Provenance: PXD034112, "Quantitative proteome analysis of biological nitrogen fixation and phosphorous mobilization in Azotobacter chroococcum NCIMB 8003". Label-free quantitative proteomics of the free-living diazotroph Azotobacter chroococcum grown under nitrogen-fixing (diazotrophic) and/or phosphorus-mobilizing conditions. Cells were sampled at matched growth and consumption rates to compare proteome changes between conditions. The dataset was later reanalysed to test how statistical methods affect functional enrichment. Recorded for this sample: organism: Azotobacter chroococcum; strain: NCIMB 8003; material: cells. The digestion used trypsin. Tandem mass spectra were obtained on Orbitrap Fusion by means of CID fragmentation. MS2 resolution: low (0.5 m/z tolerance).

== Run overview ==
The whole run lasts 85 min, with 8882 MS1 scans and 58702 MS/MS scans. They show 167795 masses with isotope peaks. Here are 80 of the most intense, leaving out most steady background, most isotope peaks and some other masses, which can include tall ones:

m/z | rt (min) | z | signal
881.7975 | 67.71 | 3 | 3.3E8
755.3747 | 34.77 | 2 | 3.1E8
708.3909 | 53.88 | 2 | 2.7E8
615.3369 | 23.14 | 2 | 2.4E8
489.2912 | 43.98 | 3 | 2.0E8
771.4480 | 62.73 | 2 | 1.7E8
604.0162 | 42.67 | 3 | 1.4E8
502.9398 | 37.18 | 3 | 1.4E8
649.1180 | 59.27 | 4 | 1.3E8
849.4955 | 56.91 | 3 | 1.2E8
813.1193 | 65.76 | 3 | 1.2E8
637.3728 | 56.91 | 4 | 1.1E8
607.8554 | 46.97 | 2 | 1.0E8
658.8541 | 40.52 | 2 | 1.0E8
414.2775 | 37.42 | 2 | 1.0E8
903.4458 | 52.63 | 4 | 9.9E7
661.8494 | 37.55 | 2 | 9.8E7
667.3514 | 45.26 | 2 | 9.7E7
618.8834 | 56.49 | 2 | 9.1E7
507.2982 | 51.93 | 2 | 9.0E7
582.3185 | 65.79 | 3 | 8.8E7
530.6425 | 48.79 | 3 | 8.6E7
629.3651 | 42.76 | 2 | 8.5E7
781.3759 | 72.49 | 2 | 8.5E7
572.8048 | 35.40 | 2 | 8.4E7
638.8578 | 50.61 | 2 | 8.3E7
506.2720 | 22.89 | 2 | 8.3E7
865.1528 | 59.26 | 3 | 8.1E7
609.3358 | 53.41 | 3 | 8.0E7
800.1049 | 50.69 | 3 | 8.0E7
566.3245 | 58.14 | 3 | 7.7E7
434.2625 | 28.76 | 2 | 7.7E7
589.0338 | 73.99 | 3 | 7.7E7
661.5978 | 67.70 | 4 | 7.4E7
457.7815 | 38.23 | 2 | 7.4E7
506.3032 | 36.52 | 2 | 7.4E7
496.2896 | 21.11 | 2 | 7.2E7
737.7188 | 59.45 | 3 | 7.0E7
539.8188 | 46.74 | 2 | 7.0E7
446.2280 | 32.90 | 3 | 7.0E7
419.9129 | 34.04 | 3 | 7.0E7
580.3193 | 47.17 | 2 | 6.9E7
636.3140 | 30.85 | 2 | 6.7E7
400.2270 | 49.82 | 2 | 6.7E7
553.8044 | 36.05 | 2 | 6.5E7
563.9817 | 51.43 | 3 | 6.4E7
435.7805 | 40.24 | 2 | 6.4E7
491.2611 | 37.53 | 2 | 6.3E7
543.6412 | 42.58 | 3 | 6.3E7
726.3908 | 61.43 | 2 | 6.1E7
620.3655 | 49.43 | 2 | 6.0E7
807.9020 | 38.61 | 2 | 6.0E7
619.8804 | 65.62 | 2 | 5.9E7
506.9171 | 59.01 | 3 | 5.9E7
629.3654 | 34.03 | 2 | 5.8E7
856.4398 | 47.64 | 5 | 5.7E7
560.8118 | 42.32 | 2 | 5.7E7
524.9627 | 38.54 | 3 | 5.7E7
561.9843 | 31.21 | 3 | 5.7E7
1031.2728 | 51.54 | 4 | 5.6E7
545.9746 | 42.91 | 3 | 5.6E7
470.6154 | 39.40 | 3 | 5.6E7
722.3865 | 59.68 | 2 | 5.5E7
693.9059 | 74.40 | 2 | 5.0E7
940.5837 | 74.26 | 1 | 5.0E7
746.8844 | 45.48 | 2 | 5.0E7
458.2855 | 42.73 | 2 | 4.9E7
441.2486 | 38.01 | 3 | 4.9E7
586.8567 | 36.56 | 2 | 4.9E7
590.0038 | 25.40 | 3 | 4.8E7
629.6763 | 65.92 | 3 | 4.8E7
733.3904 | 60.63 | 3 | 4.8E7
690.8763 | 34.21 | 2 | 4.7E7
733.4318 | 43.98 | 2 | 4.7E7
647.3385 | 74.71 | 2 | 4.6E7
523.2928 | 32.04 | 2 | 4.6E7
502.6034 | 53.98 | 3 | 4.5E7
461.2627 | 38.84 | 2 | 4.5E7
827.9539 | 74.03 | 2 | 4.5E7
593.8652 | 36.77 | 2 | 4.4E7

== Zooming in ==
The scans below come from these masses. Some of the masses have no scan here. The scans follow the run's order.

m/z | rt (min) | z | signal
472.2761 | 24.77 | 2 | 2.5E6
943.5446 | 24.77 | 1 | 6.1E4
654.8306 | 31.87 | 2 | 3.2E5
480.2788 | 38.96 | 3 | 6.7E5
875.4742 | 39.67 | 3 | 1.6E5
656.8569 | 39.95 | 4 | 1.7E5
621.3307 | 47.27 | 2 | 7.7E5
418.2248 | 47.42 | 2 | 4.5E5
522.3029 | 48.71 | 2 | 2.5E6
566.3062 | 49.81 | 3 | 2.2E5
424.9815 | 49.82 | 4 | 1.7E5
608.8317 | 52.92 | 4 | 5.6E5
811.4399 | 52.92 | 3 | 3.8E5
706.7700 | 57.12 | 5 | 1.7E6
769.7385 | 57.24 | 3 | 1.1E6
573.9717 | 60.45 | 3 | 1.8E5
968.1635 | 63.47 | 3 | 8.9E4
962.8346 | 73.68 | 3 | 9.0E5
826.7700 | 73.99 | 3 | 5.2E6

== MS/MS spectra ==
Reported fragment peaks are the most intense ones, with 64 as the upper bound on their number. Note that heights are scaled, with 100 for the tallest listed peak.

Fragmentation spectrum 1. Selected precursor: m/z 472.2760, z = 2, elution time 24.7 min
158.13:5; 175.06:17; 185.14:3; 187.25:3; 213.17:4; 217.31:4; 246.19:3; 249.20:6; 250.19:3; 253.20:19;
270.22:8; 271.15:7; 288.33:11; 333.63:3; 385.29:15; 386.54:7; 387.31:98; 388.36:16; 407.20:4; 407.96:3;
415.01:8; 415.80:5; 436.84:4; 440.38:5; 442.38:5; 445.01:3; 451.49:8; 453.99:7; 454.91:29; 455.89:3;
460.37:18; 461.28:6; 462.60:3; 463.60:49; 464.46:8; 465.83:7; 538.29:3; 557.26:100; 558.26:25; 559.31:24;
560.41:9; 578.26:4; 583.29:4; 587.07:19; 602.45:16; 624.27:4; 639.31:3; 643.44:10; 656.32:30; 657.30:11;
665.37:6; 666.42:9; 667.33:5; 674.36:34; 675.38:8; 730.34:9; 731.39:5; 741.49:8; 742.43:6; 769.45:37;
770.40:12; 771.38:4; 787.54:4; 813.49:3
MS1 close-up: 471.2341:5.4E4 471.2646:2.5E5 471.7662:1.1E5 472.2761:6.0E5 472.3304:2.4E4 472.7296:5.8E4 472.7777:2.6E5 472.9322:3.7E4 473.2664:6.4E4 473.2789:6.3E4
Matched peaks: 175.06 = y1 +R; 288.33 = y2 +I; 387.31 = y3 +V; 559.31 = y5 +GD; 674.36 = y6 +D; 270.22 = b2 +LR; 385.29 = b3 +D; 442.38 = b4 +G; 557.26 = b5 +D; 656.32 = b6 +V; 769.45 = b7 +I; 158.13 = y1-NH3; 813.49 = y7-NH3; 253.20 = b2-NH3; 639.31 = b6-NH3; 741.49 = a7; 463.60 = precursor-H2O++; 388.36 = y3 isotope; 558.26 = b5 isotope; 560.41 = y5 isotope; 675.38 = y6 isotope; 770.40 = b7 isotope
Candidates:
* LRDGDVIR, secure

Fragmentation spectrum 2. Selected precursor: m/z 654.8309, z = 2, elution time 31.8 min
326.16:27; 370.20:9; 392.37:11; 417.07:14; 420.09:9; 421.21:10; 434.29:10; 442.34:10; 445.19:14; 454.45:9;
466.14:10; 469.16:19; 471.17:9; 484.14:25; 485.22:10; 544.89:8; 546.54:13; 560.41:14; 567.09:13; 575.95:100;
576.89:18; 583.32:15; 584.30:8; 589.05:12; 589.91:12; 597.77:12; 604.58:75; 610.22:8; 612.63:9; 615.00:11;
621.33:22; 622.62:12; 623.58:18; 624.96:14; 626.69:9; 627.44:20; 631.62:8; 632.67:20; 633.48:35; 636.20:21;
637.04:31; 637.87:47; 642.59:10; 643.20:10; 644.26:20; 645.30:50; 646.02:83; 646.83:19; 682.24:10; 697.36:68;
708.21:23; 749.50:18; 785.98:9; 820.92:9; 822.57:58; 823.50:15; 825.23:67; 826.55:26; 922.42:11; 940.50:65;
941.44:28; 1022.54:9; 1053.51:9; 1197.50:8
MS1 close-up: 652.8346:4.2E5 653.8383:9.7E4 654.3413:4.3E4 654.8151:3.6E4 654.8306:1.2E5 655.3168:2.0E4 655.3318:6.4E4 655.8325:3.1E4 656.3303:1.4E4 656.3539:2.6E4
Matched peaks: 420.09 = y3 +NMR; 583.32 = y4 +Y; 697.36 = y5 +N; 825.23 = y6 +K; 940.50 = y7 +D; 1053.51 = y8 +L; 575.95 = y9++ +P; 604.58 = y10++ +G; 484.14 = b5; 922.42 = y7-H2O; 466.14 = b5-H2O; 646.02 = precursor-H2O++; 485.22 = b5 isotope; 941.44 = y7 isotope
Candidates:
* TGPLDKNYNMR, secure

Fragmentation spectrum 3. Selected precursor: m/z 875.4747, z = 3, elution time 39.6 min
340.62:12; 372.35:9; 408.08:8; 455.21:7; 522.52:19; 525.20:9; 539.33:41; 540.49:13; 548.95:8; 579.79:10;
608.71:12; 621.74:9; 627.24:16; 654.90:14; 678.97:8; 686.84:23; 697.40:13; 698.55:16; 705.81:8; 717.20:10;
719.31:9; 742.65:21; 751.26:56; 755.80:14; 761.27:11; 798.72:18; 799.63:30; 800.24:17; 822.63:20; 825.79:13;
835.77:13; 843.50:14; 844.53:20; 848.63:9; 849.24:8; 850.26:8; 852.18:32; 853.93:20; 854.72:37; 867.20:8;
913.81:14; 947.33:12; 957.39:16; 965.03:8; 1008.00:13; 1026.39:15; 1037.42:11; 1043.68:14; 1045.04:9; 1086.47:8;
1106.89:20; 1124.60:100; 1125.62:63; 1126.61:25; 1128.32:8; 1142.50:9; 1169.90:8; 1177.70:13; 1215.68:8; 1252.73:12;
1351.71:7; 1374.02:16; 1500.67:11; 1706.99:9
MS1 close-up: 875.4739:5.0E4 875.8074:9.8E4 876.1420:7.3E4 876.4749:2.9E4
Matched peaks: 539.33 = y5; 697.40 = y7 +SA; 1124.60 = y12; 1252.73 = y13 +Q; 627.24 = y13++; 848.63 = y17++; 947.33 = y19++ +VV; 579.79 = b10++; 686.84 = b12++ +TL; 1500.67 = b13 +Q; 751.26 = b13++; 799.63 = b14++ +P; 913.81 = b17++ +ASA; 1008.00 = b19++ +TS; 1043.68 = b20++ +A; 540.49 = y5 isotope; 1125.62 = y12 isotope
Candidates:
* TEKPM[+15.9949]KVVDNTLQPASATSAPAVPR, probable

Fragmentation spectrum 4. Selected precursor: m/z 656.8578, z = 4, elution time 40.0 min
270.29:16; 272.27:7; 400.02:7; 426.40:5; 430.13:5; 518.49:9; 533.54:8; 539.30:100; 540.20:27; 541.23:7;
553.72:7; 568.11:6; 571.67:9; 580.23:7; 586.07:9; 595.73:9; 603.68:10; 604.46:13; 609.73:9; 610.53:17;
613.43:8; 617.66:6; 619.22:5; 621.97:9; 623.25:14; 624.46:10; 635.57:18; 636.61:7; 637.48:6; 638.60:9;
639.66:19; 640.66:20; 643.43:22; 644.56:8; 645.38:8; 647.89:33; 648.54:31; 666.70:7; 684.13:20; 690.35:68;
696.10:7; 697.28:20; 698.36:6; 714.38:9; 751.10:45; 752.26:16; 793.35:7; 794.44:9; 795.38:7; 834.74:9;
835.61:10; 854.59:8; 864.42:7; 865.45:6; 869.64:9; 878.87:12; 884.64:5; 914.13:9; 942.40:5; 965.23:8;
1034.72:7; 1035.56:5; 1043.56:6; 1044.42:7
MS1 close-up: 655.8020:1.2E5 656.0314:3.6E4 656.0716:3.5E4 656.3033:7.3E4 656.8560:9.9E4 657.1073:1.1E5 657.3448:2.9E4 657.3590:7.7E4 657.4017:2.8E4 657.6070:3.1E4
The same neutral mass as scan 3, at another charge and at about the same time. Recurring here: that scan's b13++, b17++, b20++, y5 and y7.
Matched peaks: 272.27 = y2 +PR; 539.30 = y5 +PAV; 270.29 = y5++; 610.53 = y6 +A; 697.28 = y7 +S; 400.02 = y8++ +T; 869.64 = y9 +A; 1044.42 = b9; 751.10 = b13++; 878.87 = b16++ +PAS; 914.13 = b17++ +A; 1043.56 = b20++ +TSA; 714.38 = b6-NH3; 540.20 = y5 isotope; 698.36 = y7 isotope
Candidates:
* TEKPM[+15.9949]KVVDNTLQPASATSAPAVPR, secure

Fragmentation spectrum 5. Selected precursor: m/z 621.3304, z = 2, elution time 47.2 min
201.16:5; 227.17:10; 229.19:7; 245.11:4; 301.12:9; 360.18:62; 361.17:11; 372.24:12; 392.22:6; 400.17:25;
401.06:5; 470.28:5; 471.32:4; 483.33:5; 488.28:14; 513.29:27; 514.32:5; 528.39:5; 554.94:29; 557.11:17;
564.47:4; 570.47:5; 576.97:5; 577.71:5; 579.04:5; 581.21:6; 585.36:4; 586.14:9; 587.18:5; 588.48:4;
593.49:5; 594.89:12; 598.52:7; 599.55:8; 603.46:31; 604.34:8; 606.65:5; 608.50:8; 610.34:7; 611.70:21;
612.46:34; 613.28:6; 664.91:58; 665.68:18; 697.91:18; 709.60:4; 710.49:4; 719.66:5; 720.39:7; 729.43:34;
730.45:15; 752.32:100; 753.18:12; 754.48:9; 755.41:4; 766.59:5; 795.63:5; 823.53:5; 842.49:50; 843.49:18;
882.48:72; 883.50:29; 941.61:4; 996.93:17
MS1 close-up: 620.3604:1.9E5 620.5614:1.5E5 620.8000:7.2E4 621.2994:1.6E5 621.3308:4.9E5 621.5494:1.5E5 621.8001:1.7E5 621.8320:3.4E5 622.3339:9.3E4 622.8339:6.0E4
Matched peaks: 360.18 = y3 +PED; 488.28 = y4 +Q; 729.43 = y6 +LK; 842.49 = y7 +L; 941.61 = y8 +V; 528.39 = y10++ +GG; 301.12 = b4; 400.17 = b5 +V; 513.29 = b6 +L; 754.48 = b8 +LK; 882.48 = b9 +Q; 245.11 = y2-H2O; 470.28 = y4-H2O; 608.50 = b7-H2O; 372.24 = a5; 554.94 = b11++ or y11-H2O++; 612.46 = precursor-H2O++; 361.17 = y3 isotope; 401.06 = b5 isotope; 514.32 = b6 isotope; 730.45 = y6 isotope; 755.41 = b8 isotope; 843.49 = y7 isotope; 883.50 = b9 isotope
Candidates:
* DAGGVLLKQPED, secure

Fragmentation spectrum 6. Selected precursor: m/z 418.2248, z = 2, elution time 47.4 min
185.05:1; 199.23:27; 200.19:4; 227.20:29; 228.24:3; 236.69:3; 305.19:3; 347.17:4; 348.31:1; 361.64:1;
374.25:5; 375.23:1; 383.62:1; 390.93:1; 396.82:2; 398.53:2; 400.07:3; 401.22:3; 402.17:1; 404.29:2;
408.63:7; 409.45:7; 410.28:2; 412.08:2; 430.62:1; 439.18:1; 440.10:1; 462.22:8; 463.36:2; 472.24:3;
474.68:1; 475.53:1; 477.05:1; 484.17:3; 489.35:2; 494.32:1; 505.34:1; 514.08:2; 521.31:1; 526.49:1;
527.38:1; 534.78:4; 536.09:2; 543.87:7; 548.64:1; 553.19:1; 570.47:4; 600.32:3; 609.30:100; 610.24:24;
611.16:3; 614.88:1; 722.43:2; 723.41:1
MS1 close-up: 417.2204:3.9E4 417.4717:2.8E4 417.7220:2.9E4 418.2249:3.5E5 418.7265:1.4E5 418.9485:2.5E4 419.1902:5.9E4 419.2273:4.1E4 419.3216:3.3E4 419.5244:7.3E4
Matched peaks: 347.17 = y3 +GDR; 462.22 = y4 +D; 609.30 = y5 +F; 305.19 = y5++; 722.43 = y6 +L; 227.20 = b2 +LL; 374.25 = b3 +F; 489.35 = b4 +D; 199.23 = a2; 375.23 = b3 isotope; 463.36 = y4 isotope; 610.24 = y5 isotope; 723.41 = y6 isotope
Candidates:
* LLFDGDR, probable

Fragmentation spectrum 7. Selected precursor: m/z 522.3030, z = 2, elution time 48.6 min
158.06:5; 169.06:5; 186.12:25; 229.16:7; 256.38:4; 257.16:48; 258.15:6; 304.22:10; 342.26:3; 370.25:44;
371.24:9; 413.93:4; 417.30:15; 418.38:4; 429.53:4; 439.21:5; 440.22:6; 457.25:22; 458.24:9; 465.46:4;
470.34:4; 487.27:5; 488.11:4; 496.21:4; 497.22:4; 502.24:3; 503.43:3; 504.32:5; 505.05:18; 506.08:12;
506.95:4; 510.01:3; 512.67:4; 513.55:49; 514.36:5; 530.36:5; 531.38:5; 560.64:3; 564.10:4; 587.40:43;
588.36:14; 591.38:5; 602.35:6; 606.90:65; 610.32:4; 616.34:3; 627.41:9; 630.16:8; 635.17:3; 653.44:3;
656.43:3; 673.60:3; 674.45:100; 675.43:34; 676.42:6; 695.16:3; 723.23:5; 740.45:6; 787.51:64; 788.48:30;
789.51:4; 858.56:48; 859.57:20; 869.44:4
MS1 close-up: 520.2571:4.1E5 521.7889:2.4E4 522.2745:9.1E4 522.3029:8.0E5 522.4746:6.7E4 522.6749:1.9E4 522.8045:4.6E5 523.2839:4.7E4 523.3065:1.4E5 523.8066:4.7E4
Matched peaks: 304.22 = y2 +ER; 417.30 = y3 +I; 530.36 = y4 +L; 587.40 = y5 +G; 674.45 = y6 +S; 787.51 = y7 +L; 858.56 = y8 +A; 186.12 = b2 +NA; 257.16 = b3 +A; 370.25 = b4 +L; 457.25 = b5 +S; 627.41 = b7 +GL; 740.45 = b8 +I; 869.44 = b9 +E; 656.43 = y6-H2O; 169.06 = b2-NH3; 439.21 = b5-H2O; 440.22 = b5-NH3; 496.21 = b6-H2O; 610.32 = b7-NH3; 229.16 = a3; 342.26 = a4; 513.55 = precursor-H2O++; 371.24 = b4 isotope; 418.38 = y3 isotope; 458.24 = b5 isotope; 588.36 = y5 isotope; 675.43 = y6 isotope; 788.48 = y7 isotope; 859.57 = y8 isotope
Candidates:
* NAALSGLIER, secure

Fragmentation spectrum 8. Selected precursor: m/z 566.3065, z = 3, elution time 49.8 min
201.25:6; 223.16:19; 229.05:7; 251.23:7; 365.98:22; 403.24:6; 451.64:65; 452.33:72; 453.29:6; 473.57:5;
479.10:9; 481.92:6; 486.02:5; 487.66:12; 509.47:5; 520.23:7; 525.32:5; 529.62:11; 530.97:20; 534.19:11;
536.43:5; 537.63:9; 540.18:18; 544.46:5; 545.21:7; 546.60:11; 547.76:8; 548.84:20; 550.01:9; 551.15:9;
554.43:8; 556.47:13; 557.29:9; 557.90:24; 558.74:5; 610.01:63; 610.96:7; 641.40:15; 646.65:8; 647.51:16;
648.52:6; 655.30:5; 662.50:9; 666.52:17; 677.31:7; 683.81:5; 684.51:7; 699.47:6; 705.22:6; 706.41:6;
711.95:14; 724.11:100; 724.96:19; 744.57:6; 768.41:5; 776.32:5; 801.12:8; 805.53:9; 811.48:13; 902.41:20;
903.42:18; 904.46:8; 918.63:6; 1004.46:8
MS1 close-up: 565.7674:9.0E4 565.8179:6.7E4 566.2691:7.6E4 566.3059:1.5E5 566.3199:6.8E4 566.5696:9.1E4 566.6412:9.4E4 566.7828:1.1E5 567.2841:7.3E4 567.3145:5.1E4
Matched peaks: 699.47 = y6; 610.01 = y10++; 666.52 = y11++ +I; 724.11 = y12++ +D; 805.53 = y13++ +Y; 537.63 = y13+++; 251.23 = b2 +SY; 365.98 = b3 +D; 479.10 = b4 +I; 223.16 = a2
Candidates:
* SYDIPHVWPEAVRK, secure

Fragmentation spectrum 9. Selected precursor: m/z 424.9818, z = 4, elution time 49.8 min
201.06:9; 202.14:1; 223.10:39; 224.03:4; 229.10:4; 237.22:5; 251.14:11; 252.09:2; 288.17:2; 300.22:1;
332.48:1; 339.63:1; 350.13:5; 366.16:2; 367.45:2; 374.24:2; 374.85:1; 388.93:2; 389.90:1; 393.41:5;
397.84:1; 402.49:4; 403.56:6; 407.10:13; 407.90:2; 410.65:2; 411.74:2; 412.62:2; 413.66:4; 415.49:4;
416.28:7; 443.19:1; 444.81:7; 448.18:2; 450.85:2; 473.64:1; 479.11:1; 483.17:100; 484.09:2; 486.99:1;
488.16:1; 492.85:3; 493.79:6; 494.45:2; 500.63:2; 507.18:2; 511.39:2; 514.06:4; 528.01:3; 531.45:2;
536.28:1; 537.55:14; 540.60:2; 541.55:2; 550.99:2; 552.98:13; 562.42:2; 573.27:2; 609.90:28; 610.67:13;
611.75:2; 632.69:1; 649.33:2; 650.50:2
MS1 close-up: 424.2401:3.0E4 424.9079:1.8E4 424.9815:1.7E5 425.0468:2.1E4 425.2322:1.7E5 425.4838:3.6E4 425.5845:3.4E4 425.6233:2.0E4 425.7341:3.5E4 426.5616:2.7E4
Same neutral mass as scan 8, at another charge and at about the same time. Recurring here: that scan's b2, b3, y10++ and y13+++.
Matched peaks: 492.85 = y8++; 609.90 = y10++ +PH; 483.17 = y12+++ +DI; 537.55 = y13+++ +Y; 251.14 = b2 +SY; 366.16 = b3 +D; 223.10 = a2; 407.10 = b7++ or y10+++
Candidates:
* SYDIPHVWPEAVRK, secure

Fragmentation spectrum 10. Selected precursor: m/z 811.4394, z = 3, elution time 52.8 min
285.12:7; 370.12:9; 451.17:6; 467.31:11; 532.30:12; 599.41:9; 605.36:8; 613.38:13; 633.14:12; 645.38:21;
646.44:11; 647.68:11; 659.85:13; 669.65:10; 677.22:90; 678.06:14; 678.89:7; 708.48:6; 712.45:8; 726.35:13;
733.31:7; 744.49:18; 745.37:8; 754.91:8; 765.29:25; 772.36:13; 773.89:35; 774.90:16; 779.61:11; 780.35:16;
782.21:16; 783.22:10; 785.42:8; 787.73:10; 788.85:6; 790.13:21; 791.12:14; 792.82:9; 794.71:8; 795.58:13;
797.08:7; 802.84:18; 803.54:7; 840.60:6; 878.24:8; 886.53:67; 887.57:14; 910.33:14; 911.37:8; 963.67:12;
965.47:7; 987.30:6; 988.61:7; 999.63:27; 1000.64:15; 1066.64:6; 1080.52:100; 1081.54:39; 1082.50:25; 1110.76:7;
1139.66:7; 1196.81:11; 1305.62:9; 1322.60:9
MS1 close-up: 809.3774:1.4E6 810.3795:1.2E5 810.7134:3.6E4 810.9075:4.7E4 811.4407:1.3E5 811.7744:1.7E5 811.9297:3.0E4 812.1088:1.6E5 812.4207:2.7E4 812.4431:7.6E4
Matched peaks: 532.30 = y4; 645.38 = y5 +I; 744.49 = y6 +V; 886.53 = y8 +AA; 999.63 = y9 +L; 910.33 = y16++; 965.47 = b8; 1080.52 = b9 +D; 1305.62 = b11 +PQ; 773.89 = b13++ +KL; 1110.76 = y10-NH3; 708.48 = b12-H2O++; 677.22 = y12++ or b18+++; 646.44 = y5 isotope; 745.37 = y6 isotope; 887.57 = y8 isotope; 1000.64 = y9 isotope; 1081.54 = b9 isotope
Candidates:
* RIPC[+57.0215]STYSDPQKLAAVIQQTR, secure

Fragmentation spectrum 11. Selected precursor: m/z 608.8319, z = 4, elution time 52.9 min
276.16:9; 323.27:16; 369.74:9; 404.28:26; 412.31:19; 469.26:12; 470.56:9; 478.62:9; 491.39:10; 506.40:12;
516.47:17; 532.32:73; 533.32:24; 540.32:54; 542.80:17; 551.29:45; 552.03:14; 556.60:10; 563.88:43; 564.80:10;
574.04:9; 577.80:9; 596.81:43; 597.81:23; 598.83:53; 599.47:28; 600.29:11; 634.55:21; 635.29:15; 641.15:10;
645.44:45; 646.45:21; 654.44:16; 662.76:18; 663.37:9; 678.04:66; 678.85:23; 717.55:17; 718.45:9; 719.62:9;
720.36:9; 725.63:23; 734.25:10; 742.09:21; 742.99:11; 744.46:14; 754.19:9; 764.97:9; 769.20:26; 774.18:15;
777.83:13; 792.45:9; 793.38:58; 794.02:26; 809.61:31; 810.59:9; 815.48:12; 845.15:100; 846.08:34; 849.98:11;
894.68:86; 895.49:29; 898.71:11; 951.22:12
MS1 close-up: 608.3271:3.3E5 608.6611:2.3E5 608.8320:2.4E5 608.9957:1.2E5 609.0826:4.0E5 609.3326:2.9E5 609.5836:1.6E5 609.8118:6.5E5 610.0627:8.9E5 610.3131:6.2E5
Same neutral mass as scan 10, at another charge and at about the same time. The peaks in common include that scan's b13++, y4, y5 and y6.
Matched peaks: 276.16 = y2 +TR; 404.28 = y3 +Q; 532.32 = y4 +Q; 645.44 = y5 +I; 744.46 = y6 +V; 815.48 = y7 +A; 717.55 = b12++; 774.18 = b13++ +L; 809.61 = b14++ +A; 540.32 = b14+++; 845.15 = b15++ +A; 563.88 = b15+++; 894.68 = b16++ +V; 596.81 = b16+++; 951.22 = b17++ +I; 533.32 = y4 isotope; 646.45 = y5 isotope
Candidates:
* RIPC[+57.0215]STYSDPQKLAAVIQQTR, secure

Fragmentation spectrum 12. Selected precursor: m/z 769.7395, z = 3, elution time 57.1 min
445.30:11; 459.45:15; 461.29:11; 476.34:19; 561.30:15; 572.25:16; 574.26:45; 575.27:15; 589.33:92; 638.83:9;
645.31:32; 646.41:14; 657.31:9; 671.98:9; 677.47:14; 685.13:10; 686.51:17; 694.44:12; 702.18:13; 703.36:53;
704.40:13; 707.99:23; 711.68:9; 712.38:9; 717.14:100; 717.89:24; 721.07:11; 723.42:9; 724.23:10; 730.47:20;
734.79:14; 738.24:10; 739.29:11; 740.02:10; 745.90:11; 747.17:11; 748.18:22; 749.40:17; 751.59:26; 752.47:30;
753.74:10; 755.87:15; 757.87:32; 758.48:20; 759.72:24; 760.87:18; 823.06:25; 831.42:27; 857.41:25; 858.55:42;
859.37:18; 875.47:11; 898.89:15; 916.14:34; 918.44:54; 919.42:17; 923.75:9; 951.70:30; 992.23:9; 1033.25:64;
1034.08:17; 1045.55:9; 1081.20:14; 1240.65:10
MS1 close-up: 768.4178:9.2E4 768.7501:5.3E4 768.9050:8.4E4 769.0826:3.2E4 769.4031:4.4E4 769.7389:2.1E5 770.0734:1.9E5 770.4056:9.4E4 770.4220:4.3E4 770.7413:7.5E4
Matched peaks: 445.30 = y4; 574.26 = y5 +E; 703.36 = y6 +E; 831.42 = y7 +Q; 918.44 = y8 +S; 717.14 = y13++; 823.06 = y15++ +LV; 858.55 = y16++ +A; 916.14 = y17++ +D; 951.70 = y18++ +A; 1033.25 = y19++ +Y; 875.47 = b8; 638.83 = b12++; 1045.55 = b19++; 645.31 = b6-H2O; 857.41 = b8-H2O; 575.27 = y5 isotope; 646.41 = b6-H2O isotope; 704.40 = y6 isotope; 919.42 = y8 isotope
Candidates:
* ELYADALVKEGSLSQEEVQAK, secure

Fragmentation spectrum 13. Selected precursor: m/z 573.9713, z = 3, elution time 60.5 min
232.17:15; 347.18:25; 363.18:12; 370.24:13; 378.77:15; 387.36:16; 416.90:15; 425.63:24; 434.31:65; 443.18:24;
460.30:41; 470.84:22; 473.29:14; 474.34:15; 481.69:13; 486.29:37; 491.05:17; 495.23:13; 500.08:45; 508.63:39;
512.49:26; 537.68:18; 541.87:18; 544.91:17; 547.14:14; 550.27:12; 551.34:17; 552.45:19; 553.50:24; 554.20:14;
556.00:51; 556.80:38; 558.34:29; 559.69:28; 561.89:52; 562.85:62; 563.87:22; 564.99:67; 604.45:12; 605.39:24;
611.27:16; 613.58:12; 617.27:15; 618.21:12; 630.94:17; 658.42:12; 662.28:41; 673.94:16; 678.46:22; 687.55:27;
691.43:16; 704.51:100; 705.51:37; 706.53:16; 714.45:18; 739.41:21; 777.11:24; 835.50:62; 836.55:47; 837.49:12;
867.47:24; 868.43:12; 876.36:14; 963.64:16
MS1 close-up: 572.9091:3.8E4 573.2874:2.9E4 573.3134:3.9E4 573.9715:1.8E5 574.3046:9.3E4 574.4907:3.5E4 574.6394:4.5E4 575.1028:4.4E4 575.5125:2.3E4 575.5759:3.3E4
Matched peaks: 347.18 = y3 +LSK; 460.30 = y4 +L; 704.51 = y6 +ML; 835.50 = y7 +M; 963.64 = y8 +Q; 508.63 = b8++; 630.94 = b10++ +ML; 687.55 = b11++ +L; 611.27 = b5-H2O; 434.31 = b7-H2O++; 739.41 = y12++ or b6-H2O; 705.51 = y6 isotope
Candidates:
* EIRDDQQMMLLLSK, probable

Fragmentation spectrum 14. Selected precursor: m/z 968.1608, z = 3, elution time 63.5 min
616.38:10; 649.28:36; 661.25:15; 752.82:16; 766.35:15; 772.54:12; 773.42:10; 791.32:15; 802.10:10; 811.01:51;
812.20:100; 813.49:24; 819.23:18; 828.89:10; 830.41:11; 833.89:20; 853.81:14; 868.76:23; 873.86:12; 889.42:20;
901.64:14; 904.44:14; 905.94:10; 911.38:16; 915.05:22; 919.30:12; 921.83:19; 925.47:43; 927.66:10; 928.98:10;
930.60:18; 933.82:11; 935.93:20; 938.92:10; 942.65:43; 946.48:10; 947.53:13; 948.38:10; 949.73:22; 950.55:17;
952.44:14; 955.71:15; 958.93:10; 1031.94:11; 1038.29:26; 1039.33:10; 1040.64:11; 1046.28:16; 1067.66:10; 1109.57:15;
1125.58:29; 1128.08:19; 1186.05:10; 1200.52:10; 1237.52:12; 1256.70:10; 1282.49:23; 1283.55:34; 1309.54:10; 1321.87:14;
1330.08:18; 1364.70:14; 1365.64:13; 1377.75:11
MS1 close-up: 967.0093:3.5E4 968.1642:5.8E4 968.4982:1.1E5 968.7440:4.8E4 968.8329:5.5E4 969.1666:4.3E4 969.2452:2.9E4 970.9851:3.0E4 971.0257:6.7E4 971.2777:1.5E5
Matched peaks: 649.28 = y5; 812.20 = y6 +Y; 925.47 = y7 +I; 1038.29 = y8 +L; 1125.58 = y9 +S; 811.01 = y14++; 1282.49 = b13; 791.32 = b16++ +PDS; 889.42 = b18++ +PV; 1046.28 = b21++ +SLI; 1364.70 = b26++; 1039.33 = y8 isotope
Candidates:
* SQADAGRPTVIADPDSPVSLIYQQM[+15.9949]AR, probable

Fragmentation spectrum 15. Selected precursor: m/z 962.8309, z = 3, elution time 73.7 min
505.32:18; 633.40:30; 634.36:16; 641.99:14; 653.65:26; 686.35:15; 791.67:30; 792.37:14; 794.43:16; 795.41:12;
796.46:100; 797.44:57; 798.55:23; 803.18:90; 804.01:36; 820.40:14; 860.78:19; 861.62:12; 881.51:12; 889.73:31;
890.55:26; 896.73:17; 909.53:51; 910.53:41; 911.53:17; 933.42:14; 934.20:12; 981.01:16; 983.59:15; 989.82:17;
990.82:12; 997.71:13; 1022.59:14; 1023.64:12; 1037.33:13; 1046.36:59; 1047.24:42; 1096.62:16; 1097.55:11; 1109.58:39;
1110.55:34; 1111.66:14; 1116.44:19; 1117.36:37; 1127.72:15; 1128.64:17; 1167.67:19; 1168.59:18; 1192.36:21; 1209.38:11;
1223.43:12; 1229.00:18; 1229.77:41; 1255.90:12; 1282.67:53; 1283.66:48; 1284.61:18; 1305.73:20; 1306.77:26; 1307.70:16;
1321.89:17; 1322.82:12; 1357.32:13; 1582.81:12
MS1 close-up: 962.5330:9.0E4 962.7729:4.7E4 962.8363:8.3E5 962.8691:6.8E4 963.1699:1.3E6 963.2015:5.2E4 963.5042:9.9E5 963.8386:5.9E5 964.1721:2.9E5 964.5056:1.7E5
Relative to scan 14, the neutral mass is about 15.99 Da lighter. The peaks in common include scan 14's b13, b16++, b18++ and b21++. Shifted by that mass: scan 14's y5 to 633.40, y6 to 796.46, y7 to 909.53, y8 to 1022.59, y9 to 1109.58.
Matched peaks: 505.32 = y4; 633.40 = y5 +Q; 796.46 = y6 +Y; 909.53 = y7 +I; 1022.59 = y8 +L; 1109.58 = y9 +S; 1305.73 = y11 +PV; 803.18 = y14++ +PDS; 860.78 = y15++ +D; 686.35 = b7; 983.59 = b10 +PTV; 1096.62 = b11 +I; 1167.67 = b12 +A; 1282.67 = b13 +D; 641.99 = b13++; 791.67 = b16++ +PDS; 889.73 = b18++ +PV; 989.82 = b20++ +SL; 1046.36 = b21++ +I; 1127.72 = b22++ +Y; 1255.90 = b24++ +QQ; 634.36 = y5 isotope; 797.44 = y6 isotope; 1097.55 = b11 isotope; 1110.55 = y9 isotope; 1283.66 = b13 isotope
Candidates:
* SQADAGRPTVIADPDSPVSLIYQQMAR, secure

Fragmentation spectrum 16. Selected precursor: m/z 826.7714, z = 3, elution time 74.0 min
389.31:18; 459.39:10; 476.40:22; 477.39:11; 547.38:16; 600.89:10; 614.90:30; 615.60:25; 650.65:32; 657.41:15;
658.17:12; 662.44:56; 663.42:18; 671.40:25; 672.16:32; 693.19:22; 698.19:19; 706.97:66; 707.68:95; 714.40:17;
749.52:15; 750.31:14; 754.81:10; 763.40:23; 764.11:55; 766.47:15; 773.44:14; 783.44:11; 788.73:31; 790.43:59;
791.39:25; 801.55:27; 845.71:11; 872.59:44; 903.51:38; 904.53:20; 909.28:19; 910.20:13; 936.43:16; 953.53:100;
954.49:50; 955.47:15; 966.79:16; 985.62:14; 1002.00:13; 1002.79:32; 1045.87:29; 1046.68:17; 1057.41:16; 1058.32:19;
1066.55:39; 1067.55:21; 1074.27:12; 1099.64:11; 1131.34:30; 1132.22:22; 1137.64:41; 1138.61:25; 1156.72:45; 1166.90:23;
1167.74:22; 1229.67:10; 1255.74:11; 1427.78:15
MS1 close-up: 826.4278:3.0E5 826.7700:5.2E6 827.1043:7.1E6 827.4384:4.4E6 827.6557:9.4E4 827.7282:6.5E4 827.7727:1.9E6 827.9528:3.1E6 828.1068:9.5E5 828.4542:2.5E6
Matched peaks: 389.31 = y4; 476.40 = y5 +S; 547.38 = y6 +A; 662.44 = y7 +D; 953.53 = y9 +YQ; 1066.55 = y10 +I; 1137.64 = y11 +A; 788.73 = y15++; 1058.32 = y21++; 903.51 = b9; 614.90 = b12++ +PDL; 671.40 = b13++ +I; 706.97 = b14++ +A; 763.40 = b15++ +I; 909.28 = b17++ +YQ; 966.79 = b18++ +D; 1002.00 = b19++ +A; 1045.87 = b20++ +S; 1074.27 = b21++ +G; 1131.34 = b22++ +N; 1166.90 = b23++ +A; 936.43 = y9-NH3; 773.44 = b8-NH3 or y8-NH3; 790.43 = y8 or b8; 663.42 = y7 isotope; 904.53 = b9 isotope; 954.49 = y9 isotope; 1067.55 = y10 isotope; 1138.61 = y11 isotope
Candidates:
* SEFVRGGGIPDLIAIYQDASGNAK, secure

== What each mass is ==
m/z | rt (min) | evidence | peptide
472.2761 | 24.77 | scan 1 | LRDGDVIR
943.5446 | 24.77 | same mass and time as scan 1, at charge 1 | LRDGDVIR
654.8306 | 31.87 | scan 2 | TGPLDKNYNMR
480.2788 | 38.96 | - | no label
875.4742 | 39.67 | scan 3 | TEKPM[+15.9949]KVVDNTLQPASATSAPAVPR
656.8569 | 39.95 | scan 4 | TEKPM[+15.9949]KVVDNTLQPASATSAPAVPR
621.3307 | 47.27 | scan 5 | DAGGVLLKQPED
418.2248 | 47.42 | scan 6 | LLFDGDR
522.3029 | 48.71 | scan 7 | NAALSGLIER
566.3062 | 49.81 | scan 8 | SYDIPHVWPEAVRK
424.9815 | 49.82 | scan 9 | SYDIPHVWPEAVRK
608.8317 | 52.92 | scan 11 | RIPC[+57.0215]STYSDPQKLAAVIQQTR
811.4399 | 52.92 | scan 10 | RIPC[+57.0215]STYSDPQKLAAVIQQTR
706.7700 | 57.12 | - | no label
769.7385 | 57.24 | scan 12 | ELYADALVKEGSLSQEEVQAK
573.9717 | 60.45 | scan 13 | EIRDDQQMMLLLSK
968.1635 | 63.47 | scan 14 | SQADAGRPTVIADPDSPVSLIYQQM[+15.9949]AR
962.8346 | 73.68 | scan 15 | SQADAGRPTVIADPDSPVSLIYQQMAR
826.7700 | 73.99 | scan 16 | SEFVRGGGIPDLIAIYQDASGNAK